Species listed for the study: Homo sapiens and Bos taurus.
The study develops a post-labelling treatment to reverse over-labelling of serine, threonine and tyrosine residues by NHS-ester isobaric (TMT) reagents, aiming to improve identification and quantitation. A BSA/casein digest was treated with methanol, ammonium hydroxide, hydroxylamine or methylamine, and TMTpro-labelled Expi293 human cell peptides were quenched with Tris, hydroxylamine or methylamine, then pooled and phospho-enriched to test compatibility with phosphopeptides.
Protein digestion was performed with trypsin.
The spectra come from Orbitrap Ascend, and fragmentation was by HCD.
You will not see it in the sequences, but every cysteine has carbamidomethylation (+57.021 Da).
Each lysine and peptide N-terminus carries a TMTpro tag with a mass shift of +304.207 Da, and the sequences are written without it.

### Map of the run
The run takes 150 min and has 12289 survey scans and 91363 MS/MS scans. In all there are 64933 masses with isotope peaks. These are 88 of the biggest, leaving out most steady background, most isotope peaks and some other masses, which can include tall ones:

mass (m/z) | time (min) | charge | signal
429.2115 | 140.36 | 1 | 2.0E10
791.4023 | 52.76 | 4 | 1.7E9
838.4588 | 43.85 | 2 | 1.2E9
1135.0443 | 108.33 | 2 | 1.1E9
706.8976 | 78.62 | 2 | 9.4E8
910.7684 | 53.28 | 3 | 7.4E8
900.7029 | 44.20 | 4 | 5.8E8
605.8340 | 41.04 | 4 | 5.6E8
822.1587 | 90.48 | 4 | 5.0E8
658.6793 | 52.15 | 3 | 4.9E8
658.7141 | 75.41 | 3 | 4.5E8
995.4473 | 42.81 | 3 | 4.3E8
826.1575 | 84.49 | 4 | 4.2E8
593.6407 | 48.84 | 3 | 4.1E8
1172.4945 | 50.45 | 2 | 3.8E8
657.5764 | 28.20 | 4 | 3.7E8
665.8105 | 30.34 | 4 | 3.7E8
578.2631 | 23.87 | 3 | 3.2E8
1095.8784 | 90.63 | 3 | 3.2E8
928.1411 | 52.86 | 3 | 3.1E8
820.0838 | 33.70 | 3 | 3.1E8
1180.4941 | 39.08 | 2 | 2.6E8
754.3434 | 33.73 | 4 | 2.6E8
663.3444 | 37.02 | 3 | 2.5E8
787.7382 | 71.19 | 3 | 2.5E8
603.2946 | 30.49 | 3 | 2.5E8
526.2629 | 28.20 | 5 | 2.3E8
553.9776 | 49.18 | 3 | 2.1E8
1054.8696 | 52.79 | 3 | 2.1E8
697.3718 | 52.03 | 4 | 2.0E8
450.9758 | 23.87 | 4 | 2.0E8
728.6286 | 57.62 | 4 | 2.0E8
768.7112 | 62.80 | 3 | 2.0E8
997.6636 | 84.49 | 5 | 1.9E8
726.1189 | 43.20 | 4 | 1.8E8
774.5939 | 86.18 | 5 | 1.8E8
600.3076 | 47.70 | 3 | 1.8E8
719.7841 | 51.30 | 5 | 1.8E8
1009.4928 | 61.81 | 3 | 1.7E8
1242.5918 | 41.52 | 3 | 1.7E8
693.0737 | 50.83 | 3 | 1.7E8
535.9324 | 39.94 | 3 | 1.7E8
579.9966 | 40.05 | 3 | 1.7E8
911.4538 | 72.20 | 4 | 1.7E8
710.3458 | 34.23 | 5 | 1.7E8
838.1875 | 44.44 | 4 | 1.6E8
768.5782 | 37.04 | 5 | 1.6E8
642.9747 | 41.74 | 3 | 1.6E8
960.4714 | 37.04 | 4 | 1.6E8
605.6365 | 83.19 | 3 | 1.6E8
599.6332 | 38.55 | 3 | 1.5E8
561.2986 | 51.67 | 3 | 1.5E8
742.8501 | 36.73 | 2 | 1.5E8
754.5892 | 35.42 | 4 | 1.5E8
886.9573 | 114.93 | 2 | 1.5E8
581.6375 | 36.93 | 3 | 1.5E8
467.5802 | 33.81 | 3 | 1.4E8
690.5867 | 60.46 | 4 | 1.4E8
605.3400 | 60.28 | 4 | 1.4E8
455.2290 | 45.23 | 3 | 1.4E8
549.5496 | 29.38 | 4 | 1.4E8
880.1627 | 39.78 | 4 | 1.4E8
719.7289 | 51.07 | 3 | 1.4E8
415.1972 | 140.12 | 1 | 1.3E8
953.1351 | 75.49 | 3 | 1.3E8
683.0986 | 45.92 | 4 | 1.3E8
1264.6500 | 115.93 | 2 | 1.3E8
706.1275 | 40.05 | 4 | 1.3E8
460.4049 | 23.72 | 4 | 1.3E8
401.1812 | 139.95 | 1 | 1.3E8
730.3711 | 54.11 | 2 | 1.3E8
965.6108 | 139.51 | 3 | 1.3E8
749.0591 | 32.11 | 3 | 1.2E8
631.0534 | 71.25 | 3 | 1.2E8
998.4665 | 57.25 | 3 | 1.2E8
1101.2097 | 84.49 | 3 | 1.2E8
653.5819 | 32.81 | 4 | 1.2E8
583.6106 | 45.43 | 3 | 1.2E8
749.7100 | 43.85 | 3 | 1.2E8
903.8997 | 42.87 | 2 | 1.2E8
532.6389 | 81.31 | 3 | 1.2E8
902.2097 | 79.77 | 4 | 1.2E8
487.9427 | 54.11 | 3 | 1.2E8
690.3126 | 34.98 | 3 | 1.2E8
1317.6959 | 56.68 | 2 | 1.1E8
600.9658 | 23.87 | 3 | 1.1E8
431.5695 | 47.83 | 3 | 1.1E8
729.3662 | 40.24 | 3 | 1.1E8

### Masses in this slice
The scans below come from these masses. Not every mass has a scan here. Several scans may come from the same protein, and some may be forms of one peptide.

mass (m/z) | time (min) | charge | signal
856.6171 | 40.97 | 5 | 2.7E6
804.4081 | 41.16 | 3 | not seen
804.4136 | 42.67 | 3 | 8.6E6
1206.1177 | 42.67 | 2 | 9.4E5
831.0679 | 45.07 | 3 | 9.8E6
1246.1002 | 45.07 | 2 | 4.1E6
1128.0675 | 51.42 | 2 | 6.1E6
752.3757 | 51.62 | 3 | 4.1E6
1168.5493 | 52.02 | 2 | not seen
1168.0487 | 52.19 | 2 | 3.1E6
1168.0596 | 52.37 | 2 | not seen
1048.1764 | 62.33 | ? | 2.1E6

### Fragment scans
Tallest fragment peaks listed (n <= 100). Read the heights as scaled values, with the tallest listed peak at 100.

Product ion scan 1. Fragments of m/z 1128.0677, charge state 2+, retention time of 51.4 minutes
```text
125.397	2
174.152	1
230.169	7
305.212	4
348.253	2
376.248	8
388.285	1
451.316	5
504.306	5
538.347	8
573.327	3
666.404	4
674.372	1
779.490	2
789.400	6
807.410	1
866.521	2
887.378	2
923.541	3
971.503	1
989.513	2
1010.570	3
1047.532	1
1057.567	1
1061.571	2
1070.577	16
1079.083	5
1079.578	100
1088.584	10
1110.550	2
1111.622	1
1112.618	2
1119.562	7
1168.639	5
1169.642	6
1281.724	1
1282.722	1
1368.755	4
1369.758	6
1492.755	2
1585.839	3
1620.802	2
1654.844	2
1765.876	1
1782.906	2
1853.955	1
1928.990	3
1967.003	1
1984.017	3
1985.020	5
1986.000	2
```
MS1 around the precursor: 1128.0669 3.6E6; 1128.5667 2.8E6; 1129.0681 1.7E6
Top candidate: AQS(ph)TDSLGTSGSLQSK
Estimated confidence: 85%
Competing matches: AQST(ph)DSLGTSGSLQSK (10%)
Ions assigned, taking the likeliest candidate: 451.316 -> y1; 538.347 -> y2; 666.404 -> y3; 779.490 -> y4; 866.521 -> y5; 923.541 -> y6; 1010.570 -> y7; 1111.622 -> y8; 1168.639 -> y9; 1281.724 -> y10; 1368.755 -> y11; 376.248 -> b1; 504.306 -> b2; 887.378 -> b5; 573.327 -> b3-98; 674.372 -> b4-98; 789.400 -> b5-98; 989.513 -> b7-98; 348.253 -> a1; 1079.083 -> prec-98^2; 1119.562 -> prec-17^2; 305.212 -> tag ion; 1169.642 -> y9 iso1; 1282.722 -> y10 iso1

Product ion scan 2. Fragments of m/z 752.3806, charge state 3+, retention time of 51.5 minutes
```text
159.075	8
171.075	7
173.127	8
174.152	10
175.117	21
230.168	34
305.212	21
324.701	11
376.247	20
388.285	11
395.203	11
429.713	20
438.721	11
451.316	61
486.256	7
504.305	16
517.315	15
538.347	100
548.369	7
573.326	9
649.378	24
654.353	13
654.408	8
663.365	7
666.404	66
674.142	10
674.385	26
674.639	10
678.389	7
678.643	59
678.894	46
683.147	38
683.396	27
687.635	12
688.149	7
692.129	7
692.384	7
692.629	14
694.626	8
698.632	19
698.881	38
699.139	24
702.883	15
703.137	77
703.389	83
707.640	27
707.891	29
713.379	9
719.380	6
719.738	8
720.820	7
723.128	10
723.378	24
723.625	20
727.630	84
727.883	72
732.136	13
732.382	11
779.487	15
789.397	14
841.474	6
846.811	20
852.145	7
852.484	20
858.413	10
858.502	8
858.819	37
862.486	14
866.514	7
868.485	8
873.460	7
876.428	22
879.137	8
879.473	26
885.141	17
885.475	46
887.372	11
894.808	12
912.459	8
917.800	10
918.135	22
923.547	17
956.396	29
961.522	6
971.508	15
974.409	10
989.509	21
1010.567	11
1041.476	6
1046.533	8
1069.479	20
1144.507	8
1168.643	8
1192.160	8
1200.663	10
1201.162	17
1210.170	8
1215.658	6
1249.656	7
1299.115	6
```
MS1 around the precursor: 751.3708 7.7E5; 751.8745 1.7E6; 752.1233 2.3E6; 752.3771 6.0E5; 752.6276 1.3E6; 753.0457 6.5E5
Same neutral mass as scan 1, in a different charge state and at about the same time. Shared peaks include that scan's y1, y2, y3, y4, y5, y6, y7 and y9.
Top candidate: AQS(ph)TDSLGTSGSLQSK
Estimated confidence: 85%
Competing matches: AQST(ph)DSLGTSGSLQSK (10%)
Ions assigned, taking the likeliest candidate: 451.316 -> y1; 538.347 -> y2; 666.404 -> y3; 779.487 -> y4; 866.514 -> y5; 923.547 -> y6; 1010.567 -> y7; 1168.643 -> y9; 876.428 -> y14^2; 376.247 -> b1; 504.305 -> b2; 887.372 -> b5; 974.409 -> b6; 1144.507 -> b8; 649.378 -> y3-17; 324.701 -> y3-18^2; 573.326 -> b3-98; 674.385 -> b4-98; 789.397 -> b5-98; 956.396 -> b6-18; 989.509 -> b7-98; 1069.479 -> b7-18; 1046.533 -> b8-98; 305.212 -> tag ion

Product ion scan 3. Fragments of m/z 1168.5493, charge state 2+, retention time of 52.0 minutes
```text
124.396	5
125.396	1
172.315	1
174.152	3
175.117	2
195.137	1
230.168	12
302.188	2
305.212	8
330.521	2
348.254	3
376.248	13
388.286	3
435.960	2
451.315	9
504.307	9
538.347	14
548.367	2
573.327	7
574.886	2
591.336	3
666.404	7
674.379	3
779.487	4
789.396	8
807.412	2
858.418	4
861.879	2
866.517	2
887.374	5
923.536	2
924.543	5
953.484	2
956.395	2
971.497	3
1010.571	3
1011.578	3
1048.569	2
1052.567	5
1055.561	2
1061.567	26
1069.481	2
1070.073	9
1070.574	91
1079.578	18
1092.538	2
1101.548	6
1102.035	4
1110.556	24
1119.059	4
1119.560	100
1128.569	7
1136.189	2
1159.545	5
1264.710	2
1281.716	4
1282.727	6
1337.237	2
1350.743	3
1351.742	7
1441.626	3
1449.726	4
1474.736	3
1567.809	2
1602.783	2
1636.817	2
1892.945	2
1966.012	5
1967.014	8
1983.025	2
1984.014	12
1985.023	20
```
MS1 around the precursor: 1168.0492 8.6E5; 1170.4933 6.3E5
Top candidate: AQST(ph)DS(ph)LGTSGSLQSK isolated at M+1
Estimated confidence: 65%
Competing matches: AQS(ph)TDS(ph)LGTSGSLQSK isolated at M+1 (30%)
Ions assigned, taking the likeliest candidate: 451.315 -> y1; 538.347 -> y2; 666.404 -> y3; 779.487 -> y4; 866.517 -> y5; 923.536 -> y6; 1010.571 -> y7; 1281.716 -> y10; 376.248 -> b1; 504.307 -> b2; 591.336 -> b3; 887.374 -> b5; 1350.743 -> y11-98; 573.327 -> b3-18; 789.396 -> b5-98; 956.395 -> b6-98; 1069.481 -> b7-98; 348.254 -> a1; 1119.059 -> prec-98^2; 305.212 -> tag ion; 924.543 -> y6 iso1; 1011.578 -> y7 iso1; 1119.560 -> prec-98^2 iso1; 1282.727 -> y10 iso1; 1351.742 -> y11-98 iso1

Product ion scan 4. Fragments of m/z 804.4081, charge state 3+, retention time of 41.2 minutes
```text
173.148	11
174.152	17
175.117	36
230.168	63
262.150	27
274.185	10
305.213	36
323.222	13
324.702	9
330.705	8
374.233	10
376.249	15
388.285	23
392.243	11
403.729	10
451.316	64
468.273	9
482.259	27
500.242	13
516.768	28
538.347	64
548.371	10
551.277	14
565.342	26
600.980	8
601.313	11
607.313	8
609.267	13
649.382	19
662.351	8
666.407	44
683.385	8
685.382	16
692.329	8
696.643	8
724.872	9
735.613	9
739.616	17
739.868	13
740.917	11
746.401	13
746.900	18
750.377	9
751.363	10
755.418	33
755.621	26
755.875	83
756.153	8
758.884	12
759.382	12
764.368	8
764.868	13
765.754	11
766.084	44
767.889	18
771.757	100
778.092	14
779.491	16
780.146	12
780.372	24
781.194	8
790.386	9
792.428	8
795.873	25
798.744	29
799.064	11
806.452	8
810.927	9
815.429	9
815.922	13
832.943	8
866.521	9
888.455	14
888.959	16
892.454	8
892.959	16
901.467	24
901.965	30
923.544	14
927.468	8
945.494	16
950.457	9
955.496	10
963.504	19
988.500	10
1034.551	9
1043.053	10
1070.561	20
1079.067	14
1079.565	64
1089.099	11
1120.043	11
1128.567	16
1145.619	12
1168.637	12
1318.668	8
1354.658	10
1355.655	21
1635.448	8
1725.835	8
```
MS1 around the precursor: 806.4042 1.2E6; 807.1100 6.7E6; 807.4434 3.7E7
Against scan 1, the neutral mass is about 156.08 Da heavier. The peaks in common include that scan's y1, y2, y3, y4, y5, y6 and y9.
Top candidate: RAQSTDS(ph)LGTSGSLQSK
Estimated confidence: 98%
Ions assigned: 451.316 -> y1; 538.347 -> y2; 666.407 -> y3; 779.491 -> y4; 866.521 -> y5; 923.544 -> y6; 1168.637 -> y9; 724.872 -> y11^2; 330.705 -> b3^2; 963.504 -> b6; 482.259 -> b6^2; 649.382 -> y3-17; 324.702 -> y3-18^2; 945.494 -> b6-18; 516.768 -> b7-98^2; 1145.619 -> b8-98; 692.329 -> b10-18^2; 767.889 -> b13-98^2; 888.455 -> b15-98^2; 771.757 -> prec-98^3; 798.744 -> prec-17^3; 305.213 -> tag ion; 888.959 -> b15-98^2 iso1

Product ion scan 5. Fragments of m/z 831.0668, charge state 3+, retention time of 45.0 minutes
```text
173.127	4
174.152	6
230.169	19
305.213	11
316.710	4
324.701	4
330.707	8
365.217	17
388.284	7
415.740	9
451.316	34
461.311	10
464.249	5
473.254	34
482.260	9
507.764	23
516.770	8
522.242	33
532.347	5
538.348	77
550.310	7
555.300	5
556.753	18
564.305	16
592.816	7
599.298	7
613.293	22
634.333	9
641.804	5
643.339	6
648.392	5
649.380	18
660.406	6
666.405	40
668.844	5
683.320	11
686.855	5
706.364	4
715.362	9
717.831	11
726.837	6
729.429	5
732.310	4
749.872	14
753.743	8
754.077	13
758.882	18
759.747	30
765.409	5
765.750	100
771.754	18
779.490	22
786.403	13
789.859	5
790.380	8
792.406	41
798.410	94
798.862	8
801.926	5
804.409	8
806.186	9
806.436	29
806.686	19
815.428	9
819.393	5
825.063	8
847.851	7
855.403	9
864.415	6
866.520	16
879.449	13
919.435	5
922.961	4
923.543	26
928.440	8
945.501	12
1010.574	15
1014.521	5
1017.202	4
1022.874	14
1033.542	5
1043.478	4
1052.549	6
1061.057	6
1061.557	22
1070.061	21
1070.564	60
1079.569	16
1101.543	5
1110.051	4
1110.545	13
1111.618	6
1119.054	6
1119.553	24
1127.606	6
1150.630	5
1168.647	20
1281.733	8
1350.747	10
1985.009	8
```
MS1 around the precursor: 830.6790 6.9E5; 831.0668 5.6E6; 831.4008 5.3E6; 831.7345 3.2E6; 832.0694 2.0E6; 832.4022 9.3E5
Relative to scan 4, the neutral mass is about 79.98 Da heavier. The peaks in common include that scan's b3^2, y1, y2, y3, y4, y5, y6 and y9. Moved by the same mass, divided by the ion's charge: that scan's b6 to 1043.478, b6^2 to 522.242.
Top candidate: RAQS(ph)TDS(ph)LGTSGSLQSK
Estimated confidence: 98%
Ions assigned: 451.316 -> y1; 538.348 -> y2; 666.405 -> y3; 779.490 -> y4; 866.520 -> y5; 923.543 -> y6; 1010.574 -> y7; 1111.618 -> y8; 1168.647 -> y9; 1281.733 -> y10; 461.311 -> b1; 532.347 -> b2; 660.406 -> b3; 330.707 -> b3^2; 1043.478 -> b6; 522.242 -> b6^2; 648.392 -> y3-18; 649.380 -> y3-17; 324.701 -> y3-18^2; 1150.630 -> y9-18; 1350.747 -> y11-98; 729.429 -> b4-98; 365.217 -> b4-98^2; 415.740 -> b5-98^2; 945.501 -> b6-98; 473.254 -> b6-98^2; 556.753 -> b7-98^2; 613.293 -> b8-98^2; 641.804 -> b9-98^2; 732.310 -> b10-18^2; 847.851 -> b13-18^2; 864.415 -> b14-98^2; 798.410 -> prec-98^3; 825.063 -> prec-18^3; 305.213 -> tag ion

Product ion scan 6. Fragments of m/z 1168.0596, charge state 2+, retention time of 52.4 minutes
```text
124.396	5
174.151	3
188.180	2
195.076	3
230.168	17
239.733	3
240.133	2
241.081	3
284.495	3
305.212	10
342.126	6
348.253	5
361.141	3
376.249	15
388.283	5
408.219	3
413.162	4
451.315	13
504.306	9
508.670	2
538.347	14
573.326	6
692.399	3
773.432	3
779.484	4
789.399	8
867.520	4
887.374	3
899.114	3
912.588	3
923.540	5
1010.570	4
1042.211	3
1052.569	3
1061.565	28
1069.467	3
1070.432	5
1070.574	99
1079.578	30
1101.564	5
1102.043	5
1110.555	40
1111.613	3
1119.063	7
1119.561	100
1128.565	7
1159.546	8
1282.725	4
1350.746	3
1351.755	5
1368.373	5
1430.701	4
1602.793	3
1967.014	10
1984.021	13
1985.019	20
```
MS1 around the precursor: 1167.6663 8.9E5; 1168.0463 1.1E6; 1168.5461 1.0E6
Against scan 1, the neutral mass is about 79.98 Da heavier. Recurring here: that scan's b2, b5, y1, y2, y4, y6, y7 and y8.
Top candidate: AQS(ph)TDS(ph)LGTSGSLQSK
Estimated confidence: 85%
Competing matches: another sequence or form (15%)
Ions assigned: 451.315 -> y1; 538.347 -> y2; 779.484 -> y4; 923.540 -> y6; 1010.570 -> y7; 1111.613 -> y8; 376.249 -> b1; 504.306 -> b2; 887.374 -> b5; 1350.746 -> y11-98; 1430.701 -> y11-18; 573.326 -> b3-98; 789.399 -> b5-98; 348.253 -> a1; 1119.063 -> prec-98^2; 305.212 -> tag ion; 1351.755 -> y11-98 iso1

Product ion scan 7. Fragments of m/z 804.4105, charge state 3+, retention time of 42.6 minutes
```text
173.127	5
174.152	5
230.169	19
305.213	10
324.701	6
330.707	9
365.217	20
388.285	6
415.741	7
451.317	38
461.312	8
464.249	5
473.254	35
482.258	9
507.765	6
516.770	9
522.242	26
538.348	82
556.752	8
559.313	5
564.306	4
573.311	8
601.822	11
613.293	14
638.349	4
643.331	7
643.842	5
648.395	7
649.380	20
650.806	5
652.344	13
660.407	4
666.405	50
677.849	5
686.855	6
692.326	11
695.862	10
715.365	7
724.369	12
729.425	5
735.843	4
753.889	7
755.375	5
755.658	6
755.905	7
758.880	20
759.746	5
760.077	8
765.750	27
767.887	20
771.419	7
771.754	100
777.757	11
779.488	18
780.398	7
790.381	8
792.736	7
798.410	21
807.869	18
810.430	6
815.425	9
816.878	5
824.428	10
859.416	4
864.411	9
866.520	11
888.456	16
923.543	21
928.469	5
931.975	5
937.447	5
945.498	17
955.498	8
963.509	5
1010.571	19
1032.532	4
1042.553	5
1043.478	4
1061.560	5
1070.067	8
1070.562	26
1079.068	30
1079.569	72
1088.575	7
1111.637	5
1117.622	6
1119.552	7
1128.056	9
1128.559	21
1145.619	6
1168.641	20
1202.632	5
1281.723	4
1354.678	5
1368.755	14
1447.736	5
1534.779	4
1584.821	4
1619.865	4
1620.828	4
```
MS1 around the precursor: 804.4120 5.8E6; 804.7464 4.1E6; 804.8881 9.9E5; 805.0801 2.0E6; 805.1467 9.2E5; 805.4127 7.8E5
Same precursor as scan 4. A modification may sit on another residue here, which would move the fragments between the two sites. The peaks in common include that scan's b3^2, y1, y2, y3, y4, y5, y6 and y9.
Top candidate: RAQS(ph)TDSLGTSGSLQSK
Estimated confidence: 98%
Ions assigned: 451.317 -> y1; 538.348 -> y2; 666.405 -> y3; 779.488 -> y4; 866.520 -> y5; 923.543 -> y6; 1010.571 -> y7; 1168.641 -> y9; 1281.723 -> y10; 1368.755 -> y11; 1584.821 -> y13; 461.312 -> b1; 660.407 -> b3; 330.707 -> b3^2; 1043.478 -> b6; 522.242 -> b6^2; 650.806 -> b9^2; 816.878 -> b13^2; 937.447 -> b15^2; 648.395 -> y3-18; 649.380 -> y3-17; 324.701 -> y3-18^2; 729.425 -> b4-98; 365.217 -> b4-98^2; 415.741 -> b5-98^2; 945.498 -> b6-98; 473.254 -> b6-98^2; 1032.532 -> b7-98; 516.770 -> b7-98^2; 556.752 -> b7-18^2; 1145.619 -> b8-98; 573.311 -> b8-98^2; 613.293 -> b8-18^2; 1202.632 -> b9-98; 601.822 -> b9-98^2; 652.344 -> b10-98^2; 692.326 -> b10-18^2; 695.862 -> b11-98^2; 735.843 -> b11-18^2; 1447.736 -> b12-98; 724.369 -> b12-98^2; 1534.779 -> b13-98; 767.887 -> b13-98^2; 807.869 -> b13-18^2; 824.428 -> b14-98^2; 864.411 -> b14-18^2; 888.456 -> b15-98^2; 931.975 -> b16-98^2; 771.754 -> prec-98^3; 798.410 -> prec-18^3; 305.213 -> tag ion

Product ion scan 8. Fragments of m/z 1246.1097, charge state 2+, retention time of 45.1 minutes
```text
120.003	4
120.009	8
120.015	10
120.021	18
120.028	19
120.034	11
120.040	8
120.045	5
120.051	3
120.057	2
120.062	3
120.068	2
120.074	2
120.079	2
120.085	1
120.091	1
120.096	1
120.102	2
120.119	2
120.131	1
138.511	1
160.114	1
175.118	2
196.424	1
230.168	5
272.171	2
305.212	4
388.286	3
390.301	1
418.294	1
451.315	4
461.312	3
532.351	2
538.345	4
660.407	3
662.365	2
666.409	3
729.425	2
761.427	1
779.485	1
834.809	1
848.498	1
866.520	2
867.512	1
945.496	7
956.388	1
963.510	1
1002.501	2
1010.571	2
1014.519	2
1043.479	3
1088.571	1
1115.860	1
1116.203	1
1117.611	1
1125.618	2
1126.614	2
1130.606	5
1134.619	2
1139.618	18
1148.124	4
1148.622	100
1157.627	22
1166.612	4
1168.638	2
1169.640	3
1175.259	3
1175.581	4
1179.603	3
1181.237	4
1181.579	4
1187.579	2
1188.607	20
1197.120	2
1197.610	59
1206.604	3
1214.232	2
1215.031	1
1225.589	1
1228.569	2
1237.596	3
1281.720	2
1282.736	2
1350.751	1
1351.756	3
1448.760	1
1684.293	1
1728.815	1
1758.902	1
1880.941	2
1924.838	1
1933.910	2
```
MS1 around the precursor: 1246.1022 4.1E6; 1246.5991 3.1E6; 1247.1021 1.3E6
Same neutral mass as scan 5, in a different charge state and at about the same time. The peaks in common include scan 5's y1, y2, y3, y4, y5, y7, y9 and y10.
Top candidate: RAQS(ph)TDS(ph)LGTSGSLQSK
Estimated confidence: 75%
Competing matches: RAQST(ph)DS(ph)LGTSGSLQSK (15%)
Ions assigned, taking the likeliest candidate: 451.315 -> y1; 538.345 -> y2; 666.409 -> y3; 779.485 -> y4; 866.520 -> y5; 1010.571 -> y7; 1168.638 -> y9; 1281.720 -> y10; 461.312 -> b1; 532.351 -> b2; 660.407 -> b3; 1043.479 -> b6; 848.498 -> y5-18; 1350.751 -> y11-98; 729.425 -> b4-98; 945.496 -> b6-98; 1225.589 -> b8-98; 1197.120 -> prec-98^2; 1237.596 -> prec-17^2; 305.212 -> tag ion

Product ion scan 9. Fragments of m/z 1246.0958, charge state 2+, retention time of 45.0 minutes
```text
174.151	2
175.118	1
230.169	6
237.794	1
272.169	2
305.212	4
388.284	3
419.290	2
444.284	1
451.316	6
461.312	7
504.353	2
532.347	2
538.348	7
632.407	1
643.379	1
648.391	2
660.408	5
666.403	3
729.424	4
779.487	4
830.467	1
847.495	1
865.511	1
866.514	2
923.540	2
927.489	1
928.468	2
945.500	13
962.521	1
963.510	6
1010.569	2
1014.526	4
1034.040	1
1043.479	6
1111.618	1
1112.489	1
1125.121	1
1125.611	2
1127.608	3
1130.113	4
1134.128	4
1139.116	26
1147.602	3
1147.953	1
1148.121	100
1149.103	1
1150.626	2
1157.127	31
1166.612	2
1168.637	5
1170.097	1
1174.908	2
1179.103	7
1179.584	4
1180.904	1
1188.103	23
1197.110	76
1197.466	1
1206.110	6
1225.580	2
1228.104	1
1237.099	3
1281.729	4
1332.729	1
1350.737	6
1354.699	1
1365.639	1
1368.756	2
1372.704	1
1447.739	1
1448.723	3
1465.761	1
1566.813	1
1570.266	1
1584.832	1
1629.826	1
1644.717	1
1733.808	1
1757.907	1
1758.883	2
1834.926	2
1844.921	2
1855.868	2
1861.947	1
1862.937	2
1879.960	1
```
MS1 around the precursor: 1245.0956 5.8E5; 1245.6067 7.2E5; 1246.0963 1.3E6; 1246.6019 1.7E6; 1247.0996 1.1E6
The same neutral mass as scan 5, in a different charge state and at about the same time. Recurring here: that scan's y3, y4, y5, y6, y7, y8, y9 and y10.
Top candidate: RAQS(ph)TDS(ph)LGTSGSLQSK
Estimated confidence: 98%
Ions assigned: 451.316 -> y1; 538.348 -> y2; 666.403 -> y3; 779.487 -> y4; 866.514 -> y5; 923.540 -> y6; 1010.569 -> y7; 1111.618 -> y8; 1168.637 -> y9; 1281.729 -> y10; 1448.723 -> y11; 461.312 -> b1; 532.347 -> b2; 660.408 -> b3; 1043.479 -> b6; 648.391 -> y3-18; 1150.626 -> y9-18; 1350.737 -> y11-98; 1465.761 -> y12-98; 1566.813 -> y13-98; 1733.808 -> y14-98; 643.379 -> b3-17; 729.424 -> b4-98; 830.467 -> b5-98; 945.500 -> b6-98; 1112.489 -> b7-98; 1225.580 -> b8-98; 1855.868 -> b15-98; 504.353 -> a2; 632.407 -> a3; 1197.110 -> prec-98^2; 1237.099 -> prec-18^2; 305.212 -> tag ion

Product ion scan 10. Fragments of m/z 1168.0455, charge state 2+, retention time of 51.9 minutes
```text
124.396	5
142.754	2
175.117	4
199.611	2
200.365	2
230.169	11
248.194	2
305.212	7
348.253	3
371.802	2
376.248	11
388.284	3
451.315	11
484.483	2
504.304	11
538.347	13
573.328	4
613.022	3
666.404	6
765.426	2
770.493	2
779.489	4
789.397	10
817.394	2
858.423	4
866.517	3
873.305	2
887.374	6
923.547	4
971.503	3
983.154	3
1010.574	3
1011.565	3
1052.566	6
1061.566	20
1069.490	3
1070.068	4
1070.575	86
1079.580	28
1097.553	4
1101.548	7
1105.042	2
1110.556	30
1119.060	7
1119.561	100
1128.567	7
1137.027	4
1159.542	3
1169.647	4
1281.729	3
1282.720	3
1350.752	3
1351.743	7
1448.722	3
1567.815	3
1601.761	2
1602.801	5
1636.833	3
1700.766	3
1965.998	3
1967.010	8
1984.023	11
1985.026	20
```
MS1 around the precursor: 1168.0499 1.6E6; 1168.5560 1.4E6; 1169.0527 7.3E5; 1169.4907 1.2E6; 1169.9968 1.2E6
The same precursor as scan 6 and at about the same time. Shared peaks include scan 6's b1, b2, b5, y1, y2, y4, y6 and y7.
Top candidate: AQS(ph)TDS(ph)LGTSGSLQSK
Estimated confidence: 95%
Ions assigned: 451.315 -> y1; 538.347 -> y2; 666.404 -> y3; 779.489 -> y4; 866.517 -> y5; 923.547 -> y6; 1010.574 -> y7; 1281.729 -> y10; 1448.722 -> y11; 376.248 -> b1; 504.304 -> b2; 887.374 -> b5; 1350.752 -> y11-98; 573.328 -> b3-98; 789.397 -> b5-98; 1069.490 -> b7-98; 348.253 -> a1; 1119.060 -> prec-98^2; 1159.542 -> prec-17^2; 305.212 -> tag ion

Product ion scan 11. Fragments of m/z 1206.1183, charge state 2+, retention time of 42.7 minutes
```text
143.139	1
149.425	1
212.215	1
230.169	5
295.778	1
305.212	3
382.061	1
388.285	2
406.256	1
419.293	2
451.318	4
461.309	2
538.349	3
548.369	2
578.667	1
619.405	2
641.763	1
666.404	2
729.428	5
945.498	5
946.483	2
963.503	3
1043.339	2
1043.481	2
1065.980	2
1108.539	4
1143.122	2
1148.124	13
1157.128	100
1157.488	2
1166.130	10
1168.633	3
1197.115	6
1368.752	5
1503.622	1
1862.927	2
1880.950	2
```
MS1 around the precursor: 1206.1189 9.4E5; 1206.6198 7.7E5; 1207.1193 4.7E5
Same neutral mass as scan 7, in a different charge state and at about the same time. The peaks in common include scan 7's b1, b6, y1, y2, y3, y9 and y11.
Top candidate: RAQS(ph)TDSLGTSGSLQSK
Estimated confidence: 80%
Competing matches: RAQST(ph)DSLGTSGSLQSK (5%); another sequence or form (15%)
Ions assigned, taking the likeliest candidate: 451.318 -> y1; 538.349 -> y2; 666.404 -> y3; 1168.633 -> y9; 1368.752 -> y11; 461.309 -> b1; 1043.481 -> b6; 729.428 -> b4-98; 945.498 -> b6-98; 1862.927 -> b16-98; 1157.128 -> prec-98^2; 1197.115 -> prec-18^2; 305.212 -> tag ion

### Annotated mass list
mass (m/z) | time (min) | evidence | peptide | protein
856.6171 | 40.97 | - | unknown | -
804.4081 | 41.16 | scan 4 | RAQSTDS(ph)LGTSGSLQSK | RABEP1
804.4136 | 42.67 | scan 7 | RAQS(ph)TDSLGTSGSLQSK | RABEP1
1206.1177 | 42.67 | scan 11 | RAQS(ph)TDSLGTSGSLQSK (site uncertain) | RABEP1
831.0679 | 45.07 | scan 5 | RAQS(ph)TDS(ph)LGTSGSLQSK | RABEP1
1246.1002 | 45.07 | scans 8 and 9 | RAQS(ph)TDS(ph)LGTSGSLQSK | RABEP1
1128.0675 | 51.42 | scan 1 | AQS(ph)TDSLGTSGSLQSK (site uncertain) | RABEP1
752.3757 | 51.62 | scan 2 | AQS(ph)TDSLGTSGSLQSK (site uncertain) | RABEP1
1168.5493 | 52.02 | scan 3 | AQST(ph)DS(ph)LGTSGSLQSK isolated at M+1 (site uncertain) | RABEP1
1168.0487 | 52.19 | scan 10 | AQS(ph)TDS(ph)LGTSGSLQSK | RABEP1
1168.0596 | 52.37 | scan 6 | AQS(ph)TDS(ph)LGTSGSLQSK | RABEP1
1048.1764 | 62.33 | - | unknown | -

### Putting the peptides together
- Scans 1, 2, 3, 4, 5, 6, 7, 8, 9, 10 and 11: 2 peptides of Rab GTPase-binding effector protein 1 (RABEP1, Q15276). These scans cover residues 404-420 of its 862 residues.